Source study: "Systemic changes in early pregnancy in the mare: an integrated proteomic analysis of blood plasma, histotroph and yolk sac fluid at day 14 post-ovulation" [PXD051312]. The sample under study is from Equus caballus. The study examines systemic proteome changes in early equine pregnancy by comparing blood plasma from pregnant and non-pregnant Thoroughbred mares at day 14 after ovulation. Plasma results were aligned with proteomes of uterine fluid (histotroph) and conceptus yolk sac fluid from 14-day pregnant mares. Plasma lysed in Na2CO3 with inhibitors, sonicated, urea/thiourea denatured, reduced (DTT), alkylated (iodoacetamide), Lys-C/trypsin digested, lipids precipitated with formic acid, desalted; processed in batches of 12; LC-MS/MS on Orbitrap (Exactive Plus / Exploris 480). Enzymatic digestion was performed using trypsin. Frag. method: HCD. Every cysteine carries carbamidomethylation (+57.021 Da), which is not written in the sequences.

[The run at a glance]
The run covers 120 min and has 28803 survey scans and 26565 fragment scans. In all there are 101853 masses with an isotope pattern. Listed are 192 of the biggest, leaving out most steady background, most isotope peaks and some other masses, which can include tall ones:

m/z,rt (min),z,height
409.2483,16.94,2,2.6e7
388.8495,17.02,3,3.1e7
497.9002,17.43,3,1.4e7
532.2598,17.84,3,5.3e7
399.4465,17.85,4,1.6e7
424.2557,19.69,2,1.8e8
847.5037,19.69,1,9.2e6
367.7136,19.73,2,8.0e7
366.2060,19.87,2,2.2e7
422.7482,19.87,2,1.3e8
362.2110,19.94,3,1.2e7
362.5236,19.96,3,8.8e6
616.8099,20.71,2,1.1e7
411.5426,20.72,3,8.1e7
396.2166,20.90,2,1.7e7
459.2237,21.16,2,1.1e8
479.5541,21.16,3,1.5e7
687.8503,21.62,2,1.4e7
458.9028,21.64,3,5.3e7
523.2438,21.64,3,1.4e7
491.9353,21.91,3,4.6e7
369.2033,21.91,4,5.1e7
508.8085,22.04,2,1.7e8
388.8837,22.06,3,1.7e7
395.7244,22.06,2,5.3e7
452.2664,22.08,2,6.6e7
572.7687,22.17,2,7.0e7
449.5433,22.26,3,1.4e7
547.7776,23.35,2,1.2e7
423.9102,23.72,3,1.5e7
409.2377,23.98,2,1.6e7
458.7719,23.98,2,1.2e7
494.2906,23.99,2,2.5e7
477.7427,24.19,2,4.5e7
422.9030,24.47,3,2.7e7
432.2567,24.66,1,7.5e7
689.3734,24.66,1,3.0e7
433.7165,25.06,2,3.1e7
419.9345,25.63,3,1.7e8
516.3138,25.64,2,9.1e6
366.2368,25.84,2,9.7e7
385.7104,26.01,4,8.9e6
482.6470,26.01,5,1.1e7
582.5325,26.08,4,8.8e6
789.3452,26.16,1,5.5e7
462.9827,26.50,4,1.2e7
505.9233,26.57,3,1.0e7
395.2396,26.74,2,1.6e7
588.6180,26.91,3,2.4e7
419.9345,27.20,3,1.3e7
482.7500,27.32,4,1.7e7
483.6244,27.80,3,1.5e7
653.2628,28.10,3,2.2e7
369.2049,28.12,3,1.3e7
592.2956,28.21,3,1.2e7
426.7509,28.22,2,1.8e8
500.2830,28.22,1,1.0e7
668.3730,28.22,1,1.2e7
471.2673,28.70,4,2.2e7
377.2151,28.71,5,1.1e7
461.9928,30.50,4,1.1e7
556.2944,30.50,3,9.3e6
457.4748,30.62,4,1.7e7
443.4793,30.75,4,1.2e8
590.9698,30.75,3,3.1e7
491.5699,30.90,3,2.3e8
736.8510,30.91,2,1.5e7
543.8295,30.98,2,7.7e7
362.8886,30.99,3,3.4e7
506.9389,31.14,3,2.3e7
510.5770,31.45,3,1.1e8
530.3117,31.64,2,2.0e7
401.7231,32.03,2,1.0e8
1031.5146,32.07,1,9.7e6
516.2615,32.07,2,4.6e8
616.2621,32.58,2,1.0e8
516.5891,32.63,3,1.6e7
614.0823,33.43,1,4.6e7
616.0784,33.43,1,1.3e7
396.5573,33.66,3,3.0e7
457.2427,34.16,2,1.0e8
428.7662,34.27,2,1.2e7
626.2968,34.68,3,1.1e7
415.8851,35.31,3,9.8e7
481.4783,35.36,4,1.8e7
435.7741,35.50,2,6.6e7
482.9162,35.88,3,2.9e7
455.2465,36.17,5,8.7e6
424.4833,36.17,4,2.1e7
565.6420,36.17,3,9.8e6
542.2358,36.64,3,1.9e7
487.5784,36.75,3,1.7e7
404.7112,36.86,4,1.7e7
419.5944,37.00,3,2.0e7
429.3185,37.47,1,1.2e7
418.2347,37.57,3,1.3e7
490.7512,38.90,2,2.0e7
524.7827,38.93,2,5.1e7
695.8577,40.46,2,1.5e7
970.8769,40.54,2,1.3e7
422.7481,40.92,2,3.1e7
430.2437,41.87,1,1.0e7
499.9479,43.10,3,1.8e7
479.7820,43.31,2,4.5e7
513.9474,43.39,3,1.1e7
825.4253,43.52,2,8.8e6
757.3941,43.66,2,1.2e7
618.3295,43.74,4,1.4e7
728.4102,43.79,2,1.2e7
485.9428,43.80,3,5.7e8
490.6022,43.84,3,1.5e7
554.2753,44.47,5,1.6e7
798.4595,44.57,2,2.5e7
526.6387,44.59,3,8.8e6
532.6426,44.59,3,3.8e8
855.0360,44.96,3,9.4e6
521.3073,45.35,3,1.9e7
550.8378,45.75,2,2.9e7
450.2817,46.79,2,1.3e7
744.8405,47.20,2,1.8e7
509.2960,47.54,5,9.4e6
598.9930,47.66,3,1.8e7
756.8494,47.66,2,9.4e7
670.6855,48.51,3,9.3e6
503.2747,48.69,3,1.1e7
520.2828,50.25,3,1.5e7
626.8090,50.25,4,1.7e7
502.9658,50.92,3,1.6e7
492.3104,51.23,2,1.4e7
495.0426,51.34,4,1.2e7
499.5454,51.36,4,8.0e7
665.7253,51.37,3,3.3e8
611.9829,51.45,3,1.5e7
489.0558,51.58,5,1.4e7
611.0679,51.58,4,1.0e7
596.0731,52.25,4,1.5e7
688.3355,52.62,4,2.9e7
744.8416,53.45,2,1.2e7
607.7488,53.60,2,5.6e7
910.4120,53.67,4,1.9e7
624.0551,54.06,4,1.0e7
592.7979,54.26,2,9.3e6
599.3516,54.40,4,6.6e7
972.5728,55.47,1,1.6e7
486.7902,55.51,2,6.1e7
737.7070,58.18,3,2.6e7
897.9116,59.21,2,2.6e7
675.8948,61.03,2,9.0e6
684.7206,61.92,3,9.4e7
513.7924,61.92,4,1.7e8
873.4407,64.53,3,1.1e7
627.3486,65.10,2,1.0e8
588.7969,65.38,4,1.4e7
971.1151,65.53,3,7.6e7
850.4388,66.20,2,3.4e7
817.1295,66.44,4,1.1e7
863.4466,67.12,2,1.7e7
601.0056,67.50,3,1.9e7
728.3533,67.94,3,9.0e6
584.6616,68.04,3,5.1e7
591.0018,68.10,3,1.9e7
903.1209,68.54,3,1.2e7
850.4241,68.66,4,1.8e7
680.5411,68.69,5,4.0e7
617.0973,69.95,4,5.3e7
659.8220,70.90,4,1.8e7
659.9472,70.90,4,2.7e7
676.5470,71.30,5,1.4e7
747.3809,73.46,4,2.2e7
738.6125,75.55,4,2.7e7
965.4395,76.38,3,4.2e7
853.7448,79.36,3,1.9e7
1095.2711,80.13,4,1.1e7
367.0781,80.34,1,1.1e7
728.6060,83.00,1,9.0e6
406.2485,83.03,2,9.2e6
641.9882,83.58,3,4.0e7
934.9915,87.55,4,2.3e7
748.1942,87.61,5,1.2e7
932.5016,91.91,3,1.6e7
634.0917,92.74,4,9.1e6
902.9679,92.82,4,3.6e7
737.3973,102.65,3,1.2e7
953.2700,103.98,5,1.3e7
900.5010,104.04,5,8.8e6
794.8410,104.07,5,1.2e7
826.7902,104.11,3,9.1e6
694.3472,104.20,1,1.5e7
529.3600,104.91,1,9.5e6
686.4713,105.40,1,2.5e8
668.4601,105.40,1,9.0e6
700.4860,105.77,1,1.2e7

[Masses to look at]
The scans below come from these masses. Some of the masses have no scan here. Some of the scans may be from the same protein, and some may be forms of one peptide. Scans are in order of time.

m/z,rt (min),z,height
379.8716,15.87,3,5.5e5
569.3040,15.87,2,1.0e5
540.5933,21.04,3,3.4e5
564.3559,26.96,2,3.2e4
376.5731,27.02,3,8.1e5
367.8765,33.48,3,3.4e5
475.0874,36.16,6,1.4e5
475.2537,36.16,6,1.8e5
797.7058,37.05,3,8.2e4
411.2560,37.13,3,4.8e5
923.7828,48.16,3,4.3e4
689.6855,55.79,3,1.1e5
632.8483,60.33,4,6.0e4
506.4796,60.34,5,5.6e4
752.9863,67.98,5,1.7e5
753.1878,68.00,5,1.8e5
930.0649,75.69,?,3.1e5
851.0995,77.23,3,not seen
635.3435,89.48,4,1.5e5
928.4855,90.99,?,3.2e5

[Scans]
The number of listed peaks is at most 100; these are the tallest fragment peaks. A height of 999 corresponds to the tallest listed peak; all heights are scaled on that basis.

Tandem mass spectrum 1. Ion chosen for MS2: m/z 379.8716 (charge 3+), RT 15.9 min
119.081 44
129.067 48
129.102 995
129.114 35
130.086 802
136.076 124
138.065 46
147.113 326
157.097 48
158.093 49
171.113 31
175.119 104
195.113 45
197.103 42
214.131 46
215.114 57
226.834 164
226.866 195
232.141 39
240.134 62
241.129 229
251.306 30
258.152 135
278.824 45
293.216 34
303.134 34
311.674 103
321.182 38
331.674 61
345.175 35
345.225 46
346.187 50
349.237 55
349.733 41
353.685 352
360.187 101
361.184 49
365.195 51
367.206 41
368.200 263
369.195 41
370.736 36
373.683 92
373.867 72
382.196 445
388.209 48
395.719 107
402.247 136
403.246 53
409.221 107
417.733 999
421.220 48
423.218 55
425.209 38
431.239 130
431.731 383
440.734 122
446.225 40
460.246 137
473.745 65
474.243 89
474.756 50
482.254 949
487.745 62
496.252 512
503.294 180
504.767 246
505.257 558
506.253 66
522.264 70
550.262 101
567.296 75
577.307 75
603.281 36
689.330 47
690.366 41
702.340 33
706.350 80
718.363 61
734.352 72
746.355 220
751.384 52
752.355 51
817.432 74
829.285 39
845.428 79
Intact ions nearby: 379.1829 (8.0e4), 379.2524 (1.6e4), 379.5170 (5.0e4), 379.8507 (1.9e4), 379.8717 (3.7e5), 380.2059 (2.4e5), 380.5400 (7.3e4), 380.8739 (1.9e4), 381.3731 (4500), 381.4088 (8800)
Leading candidate: TRYERGVEK
ID confidence: 99%
Peak annotations: 129.102 = y1-H2O, 129.114 = immonium R, 130.086 = y1-NH3, 136.076 = immonium Y, 147.113 = y1, 241.129 = b2-NH3, 258.152 = b2, 345.175 = b5-NH3++, 346.187 = y8+++, 353.685 = b5++, 373.683 = b6-NH3++, 373.867 = precursor-H2O+++, 382.196 = b6++, 421.220 = b3, 423.218 = b7-NH3++, 431.731 = b7++, 440.734 = y7++, 496.252 = b8++, 522.264 = a4, 550.262 = b4, 689.330 = b5-NH3, 746.355 = b6-NH3, 845.428 = b7-NH3

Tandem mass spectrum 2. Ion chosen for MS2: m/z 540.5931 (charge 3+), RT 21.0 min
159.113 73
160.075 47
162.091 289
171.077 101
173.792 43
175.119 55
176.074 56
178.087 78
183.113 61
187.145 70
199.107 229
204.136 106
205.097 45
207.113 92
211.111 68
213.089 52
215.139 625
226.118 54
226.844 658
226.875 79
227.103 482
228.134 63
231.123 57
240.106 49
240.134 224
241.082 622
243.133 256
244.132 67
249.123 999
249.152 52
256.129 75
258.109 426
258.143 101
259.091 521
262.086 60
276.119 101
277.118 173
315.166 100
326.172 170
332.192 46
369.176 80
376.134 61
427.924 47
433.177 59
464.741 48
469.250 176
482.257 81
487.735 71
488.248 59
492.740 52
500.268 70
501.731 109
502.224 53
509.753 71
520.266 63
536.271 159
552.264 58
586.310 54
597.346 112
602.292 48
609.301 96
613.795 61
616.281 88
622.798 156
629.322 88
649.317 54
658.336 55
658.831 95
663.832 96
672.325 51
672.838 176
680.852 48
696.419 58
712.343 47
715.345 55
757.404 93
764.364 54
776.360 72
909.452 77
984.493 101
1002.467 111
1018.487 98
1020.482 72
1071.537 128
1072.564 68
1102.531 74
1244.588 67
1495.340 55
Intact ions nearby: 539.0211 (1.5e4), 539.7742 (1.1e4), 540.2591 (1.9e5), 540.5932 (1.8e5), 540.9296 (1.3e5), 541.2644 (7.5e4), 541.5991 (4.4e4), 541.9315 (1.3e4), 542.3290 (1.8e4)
Leading candidate: LEKEEKCTPEVQE selected as M+1
ID confidence: 99%
Peak annotations: 215.139 = a2, 243.133 = b2, 258.109 = y2-H2O, 259.091 = y2-NH3, 276.119 = y2, 315.166 = b5++, 326.172 = int(PEV), 482.257 = b4-H2O, 500.268 = b4, 509.753 = b8++, 613.795 = b10-H2O++, 622.798 = b10++, 629.322 = b5, 672.325 = b11++, 757.404 = b6, 1018.487 = b8, 1244.588 = b10

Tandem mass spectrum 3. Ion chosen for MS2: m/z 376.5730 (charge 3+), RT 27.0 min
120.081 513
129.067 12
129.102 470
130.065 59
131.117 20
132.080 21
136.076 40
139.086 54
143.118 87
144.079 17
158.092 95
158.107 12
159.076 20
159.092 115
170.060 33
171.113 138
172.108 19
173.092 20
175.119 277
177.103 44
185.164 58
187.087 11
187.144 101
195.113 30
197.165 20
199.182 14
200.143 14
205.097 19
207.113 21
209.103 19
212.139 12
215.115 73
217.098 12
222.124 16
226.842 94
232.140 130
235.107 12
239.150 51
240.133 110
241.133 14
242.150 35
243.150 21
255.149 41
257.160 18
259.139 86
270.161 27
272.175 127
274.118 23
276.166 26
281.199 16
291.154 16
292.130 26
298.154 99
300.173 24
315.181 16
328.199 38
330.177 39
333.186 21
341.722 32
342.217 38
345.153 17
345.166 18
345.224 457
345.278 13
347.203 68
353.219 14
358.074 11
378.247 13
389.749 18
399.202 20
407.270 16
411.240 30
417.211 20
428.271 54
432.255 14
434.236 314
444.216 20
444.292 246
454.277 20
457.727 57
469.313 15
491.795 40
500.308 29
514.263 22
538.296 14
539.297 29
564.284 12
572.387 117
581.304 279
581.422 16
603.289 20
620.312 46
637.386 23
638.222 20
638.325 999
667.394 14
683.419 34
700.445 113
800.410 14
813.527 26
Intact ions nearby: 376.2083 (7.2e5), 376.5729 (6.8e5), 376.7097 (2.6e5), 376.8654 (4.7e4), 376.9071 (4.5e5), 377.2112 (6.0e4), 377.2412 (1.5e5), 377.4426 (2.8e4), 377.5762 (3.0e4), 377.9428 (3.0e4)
Leading candidate: KWIQKVIGR
ID confidence: 99%
Peak annotations: 158.092 = b2++, 159.092 = immonium W, 175.119 = y1, 215.115 = y2-NH3, 232.140 = y2, 298.154 = b2-NH3, 315.181 = b2, 328.199 = y3-NH3, 342.217 = y6-NH3++, 345.224 = y3, 407.270 = y7++, 411.240 = b3-NH3, 444.292 = y4, 469.313 = int(IQKV), 491.795 = y8-NH3++, 500.308 = y8++, 539.297 = b4-NH3, 572.387 = y5, 667.394 = b5-NH3, 683.419 = y6-NH3, 700.445 = y6, 813.527 = y7

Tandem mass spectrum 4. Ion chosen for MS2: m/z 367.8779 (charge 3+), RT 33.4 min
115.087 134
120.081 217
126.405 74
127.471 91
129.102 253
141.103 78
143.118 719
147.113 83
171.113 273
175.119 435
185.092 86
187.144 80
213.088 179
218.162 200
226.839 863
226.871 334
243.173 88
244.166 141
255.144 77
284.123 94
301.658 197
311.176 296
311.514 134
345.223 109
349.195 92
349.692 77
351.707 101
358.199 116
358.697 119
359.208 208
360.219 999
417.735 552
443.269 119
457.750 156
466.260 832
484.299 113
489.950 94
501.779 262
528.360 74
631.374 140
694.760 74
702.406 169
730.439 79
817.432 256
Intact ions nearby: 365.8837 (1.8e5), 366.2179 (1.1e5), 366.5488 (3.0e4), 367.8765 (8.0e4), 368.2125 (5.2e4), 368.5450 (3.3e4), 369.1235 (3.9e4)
Leading candidate: VAPDAFRGLR
ID confidence: 99%
Peak annotations: 120.081 = immonium F, 143.118 = a2, 171.113 = b2, 175.119 = y1, 185.092 = int(PD-CO), 213.088 = int(PD), 284.123 = int(APD), 311.176 = y8+++, 345.223 = y3, 351.707 = y6-NH3++, 360.219 = y6++, 417.735 = y7++, 457.750 = y8-NH3++, 466.260 = y8++, 484.299 = y4-NH3, 501.779 = y9++, 631.374 = y5-NH3, 702.406 = y6-NH3, 817.432 = y7-NH3

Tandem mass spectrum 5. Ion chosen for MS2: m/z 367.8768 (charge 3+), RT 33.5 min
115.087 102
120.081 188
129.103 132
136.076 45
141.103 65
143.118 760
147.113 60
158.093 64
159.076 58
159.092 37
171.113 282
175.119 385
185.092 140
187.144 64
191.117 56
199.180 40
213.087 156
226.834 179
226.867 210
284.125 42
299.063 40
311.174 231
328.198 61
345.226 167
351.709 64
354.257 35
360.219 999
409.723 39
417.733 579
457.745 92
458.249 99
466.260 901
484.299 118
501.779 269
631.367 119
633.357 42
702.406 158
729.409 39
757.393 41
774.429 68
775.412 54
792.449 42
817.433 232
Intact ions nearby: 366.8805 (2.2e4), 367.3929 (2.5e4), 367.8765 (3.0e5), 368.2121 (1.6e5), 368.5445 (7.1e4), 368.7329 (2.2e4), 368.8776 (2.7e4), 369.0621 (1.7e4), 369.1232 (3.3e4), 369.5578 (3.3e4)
The same precursor as scan 4 and at about the same time. Shared peaks include scan 4's b2, y1, y3, y6++, y7++, y8++, y8+++ and y9++.
Leading candidate: VAPDAFRGLR
ID confidence: 99%
Peak annotations: 120.081 = immonium F, 143.118 = a2, 158.093 = y1-NH3, 171.113 = b2, 175.119 = y1, 185.092 = int(PD-CO), 213.087 = int(PD), 284.125 = int(APD), 311.174 = y8+++, 328.198 = y3-NH3, 345.226 = y3, 351.709 = y6-NH3++, 360.219 = y6++, 417.733 = y7++, 457.745 = y8-NH3++, 458.249 = y8-NH3++ isotope, 466.260 = y8++, 484.299 = y4-NH3, 501.779 = y9++, 631.367 = y5-NH3, 702.406 = y6-NH3, 729.409 = a7, 757.393 = b7, 817.433 = y7-NH3

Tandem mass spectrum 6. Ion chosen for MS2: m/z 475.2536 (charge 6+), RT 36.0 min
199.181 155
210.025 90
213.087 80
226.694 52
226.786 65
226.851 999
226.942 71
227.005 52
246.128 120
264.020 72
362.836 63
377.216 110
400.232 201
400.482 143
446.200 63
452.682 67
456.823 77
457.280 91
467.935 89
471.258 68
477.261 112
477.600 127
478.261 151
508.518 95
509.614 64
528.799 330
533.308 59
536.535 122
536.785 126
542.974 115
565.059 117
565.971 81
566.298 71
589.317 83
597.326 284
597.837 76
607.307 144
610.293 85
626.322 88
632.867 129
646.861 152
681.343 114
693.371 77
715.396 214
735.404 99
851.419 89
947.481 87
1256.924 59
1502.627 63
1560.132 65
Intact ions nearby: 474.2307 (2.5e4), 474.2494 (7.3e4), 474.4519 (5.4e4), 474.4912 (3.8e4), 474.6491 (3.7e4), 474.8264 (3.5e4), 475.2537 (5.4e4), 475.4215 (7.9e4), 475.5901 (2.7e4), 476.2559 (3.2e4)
Leading candidate: LRRPIAFSDHVHPVCLPDKETTTR selected as M+1
ID confidence: 90%
Peak annotations: 377.216 = y3, 477.261 = b12+++, 477.600 = b12+++ isotope, 478.261 = y4, 509.614 = b13+++, 528.799 = b9++, 597.326 = b10++, 607.307 = y5, 646.861 = b11++, 715.396 = b12++, 735.404 = y6, 947.481 = y8

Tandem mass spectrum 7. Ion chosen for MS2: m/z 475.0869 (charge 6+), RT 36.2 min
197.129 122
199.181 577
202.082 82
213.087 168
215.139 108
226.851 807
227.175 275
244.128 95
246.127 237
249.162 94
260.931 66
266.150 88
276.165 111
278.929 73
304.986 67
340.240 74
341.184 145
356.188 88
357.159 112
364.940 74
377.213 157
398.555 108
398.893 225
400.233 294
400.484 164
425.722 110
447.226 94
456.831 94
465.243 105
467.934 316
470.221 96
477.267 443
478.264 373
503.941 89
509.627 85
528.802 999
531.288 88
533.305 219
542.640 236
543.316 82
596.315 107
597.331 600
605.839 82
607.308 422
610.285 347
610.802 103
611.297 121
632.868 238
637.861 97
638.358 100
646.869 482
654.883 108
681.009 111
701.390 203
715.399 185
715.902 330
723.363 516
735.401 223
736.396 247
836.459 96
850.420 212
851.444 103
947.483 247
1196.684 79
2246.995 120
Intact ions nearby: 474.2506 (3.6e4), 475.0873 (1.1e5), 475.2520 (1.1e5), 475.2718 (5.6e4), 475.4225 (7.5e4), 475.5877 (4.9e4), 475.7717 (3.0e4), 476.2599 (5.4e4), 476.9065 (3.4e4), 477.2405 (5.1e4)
Leading candidate: LRRPIAFSDHVHPVCLPDKETTTR
ID confidence: 99%
Peak annotations: 276.165 = y2, 341.184 = int(PDK), 357.159 = int(PVC), 377.213 = y3, 398.555 = b10+++, 425.722 = y7++, 465.243 = y8-H2O++, 477.267 = b12+++, 478.264 = y4, 528.802 = b9++, 542.640 = b14+++, 597.331 = b10++, 607.308 = y5, 610.802 = y10++, 637.861 = b11-H2O++, 638.358 = b11-NH3++, 646.869 = b11++, 715.399 = b12++, 735.401 = y6, 850.420 = y7, 947.483 = y8

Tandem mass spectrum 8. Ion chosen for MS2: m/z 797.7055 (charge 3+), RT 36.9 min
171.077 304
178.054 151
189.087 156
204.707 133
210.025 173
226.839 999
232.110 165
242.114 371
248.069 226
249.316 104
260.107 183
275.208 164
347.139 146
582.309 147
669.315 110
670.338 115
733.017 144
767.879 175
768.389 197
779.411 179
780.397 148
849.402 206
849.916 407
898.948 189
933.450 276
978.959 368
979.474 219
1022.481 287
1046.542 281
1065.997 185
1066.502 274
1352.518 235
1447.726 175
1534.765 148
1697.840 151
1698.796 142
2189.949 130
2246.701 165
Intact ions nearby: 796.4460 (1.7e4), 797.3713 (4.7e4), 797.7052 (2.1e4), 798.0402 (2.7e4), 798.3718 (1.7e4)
Leading candidate: ASTSSCVYSSGEKITYSCFKK selected as M+1
ID confidence: 99%
Peak annotations: 242.114 = b3-H2O, 275.208 = y2, 347.139 = int(SCV), 582.309 = y4, 767.879 = y13++, 849.402 = y14++, 898.948 = y15++, 933.450 = y7, 978.959 = y16++, 1022.481 = y17++, 1046.542 = y8, 1065.997 = y18++, 1066.502 = y18++ isotope, 1447.726 = y12, 1534.765 = y13, 1697.840 = y14

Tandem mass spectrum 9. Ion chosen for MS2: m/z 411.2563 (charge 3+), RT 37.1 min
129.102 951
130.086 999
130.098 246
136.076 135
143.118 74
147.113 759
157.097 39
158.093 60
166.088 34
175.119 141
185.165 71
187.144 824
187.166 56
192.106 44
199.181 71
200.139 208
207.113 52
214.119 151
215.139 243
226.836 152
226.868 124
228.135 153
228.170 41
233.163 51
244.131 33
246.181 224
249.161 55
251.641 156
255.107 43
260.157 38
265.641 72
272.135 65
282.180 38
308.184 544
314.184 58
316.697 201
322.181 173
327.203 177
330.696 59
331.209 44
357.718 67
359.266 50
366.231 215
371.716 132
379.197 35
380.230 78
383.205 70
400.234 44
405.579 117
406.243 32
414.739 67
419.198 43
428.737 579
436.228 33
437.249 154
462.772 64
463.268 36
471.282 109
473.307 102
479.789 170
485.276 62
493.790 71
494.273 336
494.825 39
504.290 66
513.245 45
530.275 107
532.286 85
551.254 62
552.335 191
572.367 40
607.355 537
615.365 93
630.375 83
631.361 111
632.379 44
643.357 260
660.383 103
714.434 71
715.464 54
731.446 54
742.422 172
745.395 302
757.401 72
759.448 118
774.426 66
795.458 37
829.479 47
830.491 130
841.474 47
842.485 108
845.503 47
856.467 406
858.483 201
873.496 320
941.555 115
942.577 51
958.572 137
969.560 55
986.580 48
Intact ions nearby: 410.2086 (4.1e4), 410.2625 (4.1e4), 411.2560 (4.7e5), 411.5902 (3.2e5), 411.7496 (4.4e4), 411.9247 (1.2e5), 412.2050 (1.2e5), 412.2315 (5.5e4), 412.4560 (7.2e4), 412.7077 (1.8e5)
Leading candidate: KDRFLVNLVK
ID confidence: 99%
Peak annotations: 129.102 = y1-H2O, 130.086 = y1-NH3, 147.113 = y1, 192.106 = b3-NH3++, 228.170 = y2-H2O, 244.131 = b2, 246.181 = y2, 265.641 = b4-NH3++, 322.181 = b5-NH3++, 327.203 = int(LVN), 330.696 = b5++, 359.266 = y3, 371.716 = b6-NH3++, 380.230 = b6++, 383.205 = b3-NH3, 400.234 = b3, 405.579 = precursor-NH3+++, 428.737 = b7-NH3++, 437.249 = b7++, 473.307 = y4, 485.276 = b8-NH3++, 493.790 = b8++, 494.825 = y8++, 530.275 = b4-NH3, 532.286 = int(DRFL), 552.335 = y9++, 572.367 = y5, 643.357 = b5-NH3, 660.383 = b5, 742.422 = b6-NH3, 759.448 = b6, 845.503 = a7, 856.467 = b7-NH3, 873.496 = b7, 969.560 = b8-NH3, 986.580 = b8

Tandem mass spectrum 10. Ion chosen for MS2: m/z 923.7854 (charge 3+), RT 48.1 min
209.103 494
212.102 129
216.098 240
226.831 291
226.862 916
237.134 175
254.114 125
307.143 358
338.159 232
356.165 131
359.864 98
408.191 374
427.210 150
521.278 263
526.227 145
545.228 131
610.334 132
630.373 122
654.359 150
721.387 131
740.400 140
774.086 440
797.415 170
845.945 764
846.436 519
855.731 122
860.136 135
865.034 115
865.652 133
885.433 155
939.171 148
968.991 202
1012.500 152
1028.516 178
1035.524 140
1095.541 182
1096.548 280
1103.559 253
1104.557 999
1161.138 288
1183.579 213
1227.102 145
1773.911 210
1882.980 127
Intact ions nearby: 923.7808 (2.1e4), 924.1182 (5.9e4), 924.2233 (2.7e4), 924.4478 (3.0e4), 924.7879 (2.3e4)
Leading candidate: TSQSGTPSSPTPRENTISGYSLLTCK
ID confidence: 90%
Peak annotations: 307.143 = y2, 408.191 = y3, 521.278 = y4, 545.228 = b6-NH3, 721.387 = y6, 968.991 = y17++, 1012.500 = y18++, 1028.516 = y9, 1095.541 = y20-H2O++, 1104.557 = y20++, 1183.579 = y22++, 1227.102 = y23++

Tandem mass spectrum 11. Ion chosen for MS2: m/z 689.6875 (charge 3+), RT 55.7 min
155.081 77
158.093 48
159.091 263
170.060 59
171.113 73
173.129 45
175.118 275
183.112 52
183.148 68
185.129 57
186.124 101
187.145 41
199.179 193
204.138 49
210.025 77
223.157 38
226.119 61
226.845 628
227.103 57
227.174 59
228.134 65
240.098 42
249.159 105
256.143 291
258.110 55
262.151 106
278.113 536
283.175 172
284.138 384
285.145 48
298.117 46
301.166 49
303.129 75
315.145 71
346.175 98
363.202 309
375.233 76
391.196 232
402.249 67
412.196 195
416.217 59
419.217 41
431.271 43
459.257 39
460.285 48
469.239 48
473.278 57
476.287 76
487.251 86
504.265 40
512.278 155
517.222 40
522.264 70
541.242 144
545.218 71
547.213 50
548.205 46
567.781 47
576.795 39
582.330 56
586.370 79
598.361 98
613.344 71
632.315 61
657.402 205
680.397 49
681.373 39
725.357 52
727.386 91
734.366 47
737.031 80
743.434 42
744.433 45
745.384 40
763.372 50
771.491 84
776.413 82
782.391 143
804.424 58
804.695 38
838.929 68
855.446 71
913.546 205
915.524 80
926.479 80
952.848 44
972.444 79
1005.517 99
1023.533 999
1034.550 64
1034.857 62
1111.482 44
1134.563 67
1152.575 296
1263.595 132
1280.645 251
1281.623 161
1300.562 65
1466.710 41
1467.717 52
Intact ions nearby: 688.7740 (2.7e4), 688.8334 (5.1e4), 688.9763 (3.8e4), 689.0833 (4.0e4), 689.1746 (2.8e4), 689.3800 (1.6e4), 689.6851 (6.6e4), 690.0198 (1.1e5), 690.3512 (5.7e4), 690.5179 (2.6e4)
Leading candidate: GGYILPWQEPAQNTHLSR
ID confidence: 98%
Peak annotations: 158.093 = y1-NH3, 159.091 = immonium W, 175.118 = y1, 262.151 = y2, 278.113 = b3, 363.202 = a4, 375.233 = y3, 391.196 = b4, 412.196 = int(PWQ), 419.217 = y7-H2O++, 512.278 = y9++, 541.242 = int(PWQE), 567.781 = y10-H2O++, 576.795 = y10++, 613.344 = y5, 632.315 = y11-NH3++, 725.357 = y12-NH3++, 727.386 = y6, 782.391 = y13++, 838.929 = y14++, 855.446 = y7, 926.479 = y8, 1005.517 = y17++, 1023.533 = y9, 1134.563 = y10-H2O, 1152.575 = y10, 1263.595 = y11-NH3, 1280.645 = y11, 1466.710 = y12, 1467.717 = y12 isotope

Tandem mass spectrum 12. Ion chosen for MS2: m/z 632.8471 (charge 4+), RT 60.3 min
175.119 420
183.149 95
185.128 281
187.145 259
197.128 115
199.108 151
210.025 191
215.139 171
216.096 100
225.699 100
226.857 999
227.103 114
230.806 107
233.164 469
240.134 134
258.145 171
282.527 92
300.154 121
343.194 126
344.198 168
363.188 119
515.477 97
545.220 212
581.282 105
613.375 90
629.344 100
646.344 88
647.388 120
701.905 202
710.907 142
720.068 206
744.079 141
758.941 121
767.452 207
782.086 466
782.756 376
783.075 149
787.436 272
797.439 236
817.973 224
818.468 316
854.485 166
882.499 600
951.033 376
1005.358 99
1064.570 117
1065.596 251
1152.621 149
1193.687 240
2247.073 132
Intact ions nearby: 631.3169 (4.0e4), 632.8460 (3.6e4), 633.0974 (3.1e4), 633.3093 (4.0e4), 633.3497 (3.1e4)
Leading candidate: ALDASGLHGLTALRHLDLSGNQLR
ID confidence: 90%
Peak annotations: 175.119 = y1, 185.128 = b2, 216.096 = int(ASG), 240.134 = int(SGL-H2O), 258.145 = int(SGL), 300.154 = b3, 646.344 = y11-NH3++, 720.068 = y20+++, 782.086 = y22+++, 787.436 = y7, 797.439 = y14++, 882.499 = y16++, 951.033 = y17++, 1152.621 = y10

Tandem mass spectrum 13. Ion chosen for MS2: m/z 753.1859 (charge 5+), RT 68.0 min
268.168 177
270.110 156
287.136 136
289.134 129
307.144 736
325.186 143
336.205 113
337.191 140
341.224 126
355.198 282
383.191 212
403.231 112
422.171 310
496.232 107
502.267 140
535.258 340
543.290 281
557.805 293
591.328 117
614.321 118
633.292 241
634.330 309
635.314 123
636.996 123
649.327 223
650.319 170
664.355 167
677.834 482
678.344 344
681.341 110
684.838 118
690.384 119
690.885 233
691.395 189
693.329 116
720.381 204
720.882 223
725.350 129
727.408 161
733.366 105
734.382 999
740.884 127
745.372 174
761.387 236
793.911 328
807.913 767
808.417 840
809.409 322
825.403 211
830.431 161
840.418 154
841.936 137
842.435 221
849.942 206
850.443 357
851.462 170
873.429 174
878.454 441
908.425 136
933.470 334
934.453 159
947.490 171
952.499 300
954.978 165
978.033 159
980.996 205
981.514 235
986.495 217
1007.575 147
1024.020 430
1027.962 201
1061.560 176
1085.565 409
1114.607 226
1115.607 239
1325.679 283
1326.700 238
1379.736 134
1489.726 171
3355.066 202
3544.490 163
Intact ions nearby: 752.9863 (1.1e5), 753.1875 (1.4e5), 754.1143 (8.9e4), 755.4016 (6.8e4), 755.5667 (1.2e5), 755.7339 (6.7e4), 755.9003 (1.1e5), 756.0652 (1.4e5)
Leading candidate: HVVCHKPQVPN(deam)GIFVSGFGPLYTYKDAIVLDCK selected as M+2
ID confidence: 90%
Peak annotations: 268.168 = int(GPL), 270.110 = int(PN(deam)G), 289.134 = y2-H2O, 307.144 = y2, 325.186 = int(PQV), 336.205 = b3, 383.191 = int(PN(deam)GI), 422.171 = y3, 496.232 = b4, 535.258 = y4, 543.290 = b9++, 633.292 = b5, 634.330 = y5, 649.327 = b11++, 677.834 = b12++, 734.382 = b13++, 761.387 = b6, 807.913 = b14++, 808.417 = b14++ isotope, 840.418 = b7-H2O, 849.942 = y14++, 850.443 = y14++ isotope, 878.454 = y15++, 933.470 = y8, 986.495 = b8, 1024.020 = y18++, 1061.560 = y9, 1085.565 = b9, 1325.679 = y11

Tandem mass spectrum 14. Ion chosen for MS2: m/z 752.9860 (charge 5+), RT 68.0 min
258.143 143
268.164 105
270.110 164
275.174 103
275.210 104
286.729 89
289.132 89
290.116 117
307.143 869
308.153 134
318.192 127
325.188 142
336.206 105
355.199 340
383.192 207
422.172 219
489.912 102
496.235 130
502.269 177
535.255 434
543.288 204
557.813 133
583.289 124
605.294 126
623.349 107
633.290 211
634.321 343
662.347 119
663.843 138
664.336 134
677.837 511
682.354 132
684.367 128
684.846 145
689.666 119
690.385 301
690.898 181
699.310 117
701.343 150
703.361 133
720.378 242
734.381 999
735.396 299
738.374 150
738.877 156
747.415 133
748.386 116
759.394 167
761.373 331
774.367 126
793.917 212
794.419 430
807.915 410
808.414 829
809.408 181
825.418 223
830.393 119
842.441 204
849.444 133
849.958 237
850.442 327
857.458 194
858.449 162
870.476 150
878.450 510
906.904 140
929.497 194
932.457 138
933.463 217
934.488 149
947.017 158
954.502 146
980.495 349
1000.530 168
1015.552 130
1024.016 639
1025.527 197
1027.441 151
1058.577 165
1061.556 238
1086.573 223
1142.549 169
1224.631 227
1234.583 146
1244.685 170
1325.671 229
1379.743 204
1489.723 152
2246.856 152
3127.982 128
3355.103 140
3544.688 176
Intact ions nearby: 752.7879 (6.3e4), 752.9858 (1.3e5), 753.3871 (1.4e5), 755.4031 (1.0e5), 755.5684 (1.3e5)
Leading candidate: HVVCHKPQVPN(deam)GIFVSGFGPLYTYKDAIVLDCK selected as M+1
ID confidence: 90%
Peak annotations: 268.164 = int(GPL), 270.110 = int(PN(deam)G), 289.132 = y2-H2O, 290.116 = y2-NH3, 307.143 = y2, 318.192 = b3-H2O, 325.188 = int(PQV), 336.206 = b3, 383.192 = int(PN(deam)GI), 422.172 = y3, 496.235 = b4, 535.255 = y4, 543.288 = b9++, 583.289 = b10-NH3++, 605.294 = a5, 633.290 = b5, 634.321 = y5, 677.837 = b12++, 720.378 = b20+++, 734.381 = b13++, 747.415 = y6, 761.373 = b6, 807.915 = b14++, 808.414 = b14++ isotope, 849.958 = y14++, 857.458 = b15++, 858.449 = b7, 878.450 = y15++, 933.463 = y8, 980.495 = y17++, 1000.530 = y27+++, 1024.016 = y18++, 1061.556 = y9, 1224.631 = y10, 1325.671 = y11

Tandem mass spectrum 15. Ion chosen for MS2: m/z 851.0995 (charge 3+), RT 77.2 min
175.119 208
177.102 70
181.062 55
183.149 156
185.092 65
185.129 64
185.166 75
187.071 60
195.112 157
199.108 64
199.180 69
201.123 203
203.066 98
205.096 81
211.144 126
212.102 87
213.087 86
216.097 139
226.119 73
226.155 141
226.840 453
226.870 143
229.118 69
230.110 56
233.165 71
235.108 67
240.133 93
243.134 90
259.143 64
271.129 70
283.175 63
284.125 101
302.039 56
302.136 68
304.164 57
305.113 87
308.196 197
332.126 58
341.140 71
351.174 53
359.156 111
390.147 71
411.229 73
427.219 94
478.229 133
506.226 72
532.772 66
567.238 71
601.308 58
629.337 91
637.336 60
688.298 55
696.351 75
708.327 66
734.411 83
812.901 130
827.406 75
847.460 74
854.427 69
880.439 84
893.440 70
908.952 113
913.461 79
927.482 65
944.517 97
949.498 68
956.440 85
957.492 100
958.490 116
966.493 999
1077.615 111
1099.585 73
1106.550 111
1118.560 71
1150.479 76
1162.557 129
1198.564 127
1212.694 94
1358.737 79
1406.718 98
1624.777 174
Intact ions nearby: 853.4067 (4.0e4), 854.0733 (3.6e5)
Leading candidate: SDVGFLPPLPTLDLEEKCQTYK selected as M+1
ID confidence: 90%
Peak annotations: 203.066 = b2, 284.125 = b3-H2O, 302.136 = b3, 304.164 = int(VGF), 308.196 = int(LPP), 341.140 = b4-H2O, 359.156 = b4, 390.147 = int(CQT), 411.229 = y3, 427.219 = int(PTLD), 478.229 = a5, 506.226 = b5, 601.308 = b6-H2O, 812.901 = y13++, 827.406 = y6, 908.952 = y15-H2O++, 956.440 = y7, 957.492 = y16-H2O++, 966.493 = y16++, 1198.564 = y9, 1624.777 = y13

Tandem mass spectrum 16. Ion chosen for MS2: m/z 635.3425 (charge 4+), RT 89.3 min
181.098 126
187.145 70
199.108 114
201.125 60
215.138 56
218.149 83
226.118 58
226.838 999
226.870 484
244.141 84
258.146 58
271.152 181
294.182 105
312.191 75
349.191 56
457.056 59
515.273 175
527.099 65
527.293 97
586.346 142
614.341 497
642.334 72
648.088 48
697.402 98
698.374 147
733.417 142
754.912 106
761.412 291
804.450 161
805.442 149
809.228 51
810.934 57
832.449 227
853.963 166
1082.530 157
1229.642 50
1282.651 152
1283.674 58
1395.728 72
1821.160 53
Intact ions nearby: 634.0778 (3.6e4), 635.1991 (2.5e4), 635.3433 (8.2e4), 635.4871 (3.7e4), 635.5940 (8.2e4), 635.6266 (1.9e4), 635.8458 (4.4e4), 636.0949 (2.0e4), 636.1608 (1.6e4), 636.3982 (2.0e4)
Leading candidate: RNPFVFAPTLLTVATRFEEMAK
ID confidence: 99%
Peak annotations: 181.098 = int(PT-H2O), 187.145 = int(TL-CO), 199.108 = int(PT), 201.125 = y2-NH3, 215.138 = int(TL), 218.149 = y2, 271.152 = b2, 294.182 = int(PTL-H2O), 312.191 = int(PTL), 349.191 = y3, 515.273 = b4, 586.346 = a5, 614.341 = b5, 698.374 = y12++, 733.417 = a6, 754.912 = y13++, 761.412 = b6, 804.450 = a7, 805.442 = y14++, 832.449 = b7, 853.963 = y15++, 1082.530 = y9, 1282.651 = y11, 1395.728 = y12

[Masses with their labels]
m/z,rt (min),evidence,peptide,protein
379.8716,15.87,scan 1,TRYERGVEK,Prothrombin (F7BFJ1)
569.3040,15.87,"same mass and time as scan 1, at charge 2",TRYERGVEK,Prothrombin (F7BFJ1)
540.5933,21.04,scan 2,LEKEEKCTPEVQE selected as M+1,C4BPA
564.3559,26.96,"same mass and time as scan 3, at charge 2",KWIQKVIGR,Prothrombin (F7BFJ1)
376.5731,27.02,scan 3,KWIQKVIGR,Prothrombin (F7BFJ1)
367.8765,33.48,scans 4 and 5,VAPDAFRGLR,LRG1
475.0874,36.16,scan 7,LRRPIAFSDHVHPVCLPDKETTTR,Prothrombin (F7BFJ1)
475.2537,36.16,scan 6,LRRPIAFSDHVHPVCLPDKETTTR selected as M+1,Prothrombin (F7BFJ1)
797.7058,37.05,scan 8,ASTSSCVYSSGEKITYSCFKK selected as M+1,C4BPA
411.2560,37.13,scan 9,KDRFLVNLVK,AFM
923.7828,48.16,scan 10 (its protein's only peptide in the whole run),TSQSGTPSSPTPRENTISGYSLLTCK,KLKB1 (rests on one peptide)
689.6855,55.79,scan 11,GGYILPWQEPAQNTHLSR,MGAM
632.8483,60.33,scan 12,ALDASGLHGLTALRHLDLSGNQLR,LRG1
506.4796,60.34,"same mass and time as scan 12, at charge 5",ALDASGLHGLTALRHLDLSGNQLR,LRG1
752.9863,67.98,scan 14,HVVCHKPQVPN(deam)GIFVSGFGPLYTYKDAIVLDCK selected as M+1,C4BPA
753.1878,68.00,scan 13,HVVCHKPQVPN(deam)GIFVSGFGPLYTYKDAIVLDCK selected as M+2,C4BPA
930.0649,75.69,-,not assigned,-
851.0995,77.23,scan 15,SDVGFLPPLPTLDLEEKCQTYK selected as M+1,AFM
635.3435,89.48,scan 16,RNPFVFAPTLLTVATRFEEMAK,AFM
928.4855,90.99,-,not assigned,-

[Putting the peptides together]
- Scans 1, 3, 6 and 7: 3 peptides of Prothrombin (F2, F7BFJ1). These scans cover residues 432-440, 468-491 and 611-619 of its 622 residues.
- Scans 2, 8, 13 and 14: 3 peptides of Complement component 4 binding protein alpha (C4BPA, A0A3Q2HVB6). These scans cover residues 354-386, 502-522 and 702-714 of its 714 residues.
- Scans 4, 5 and 12: 2 peptides of Leucine rich alpha-2-glycoprotein 1 (LRG1, A0A9L0T558). These scans cover residues 249-272 and 346-355 of its 442 residues.
- Scans 9, 15 and 16: 3 peptides of Afamin (AFM, F7B3I5). These scans cover residues 131-152, 169-190 and 547-556 of its 604 residues.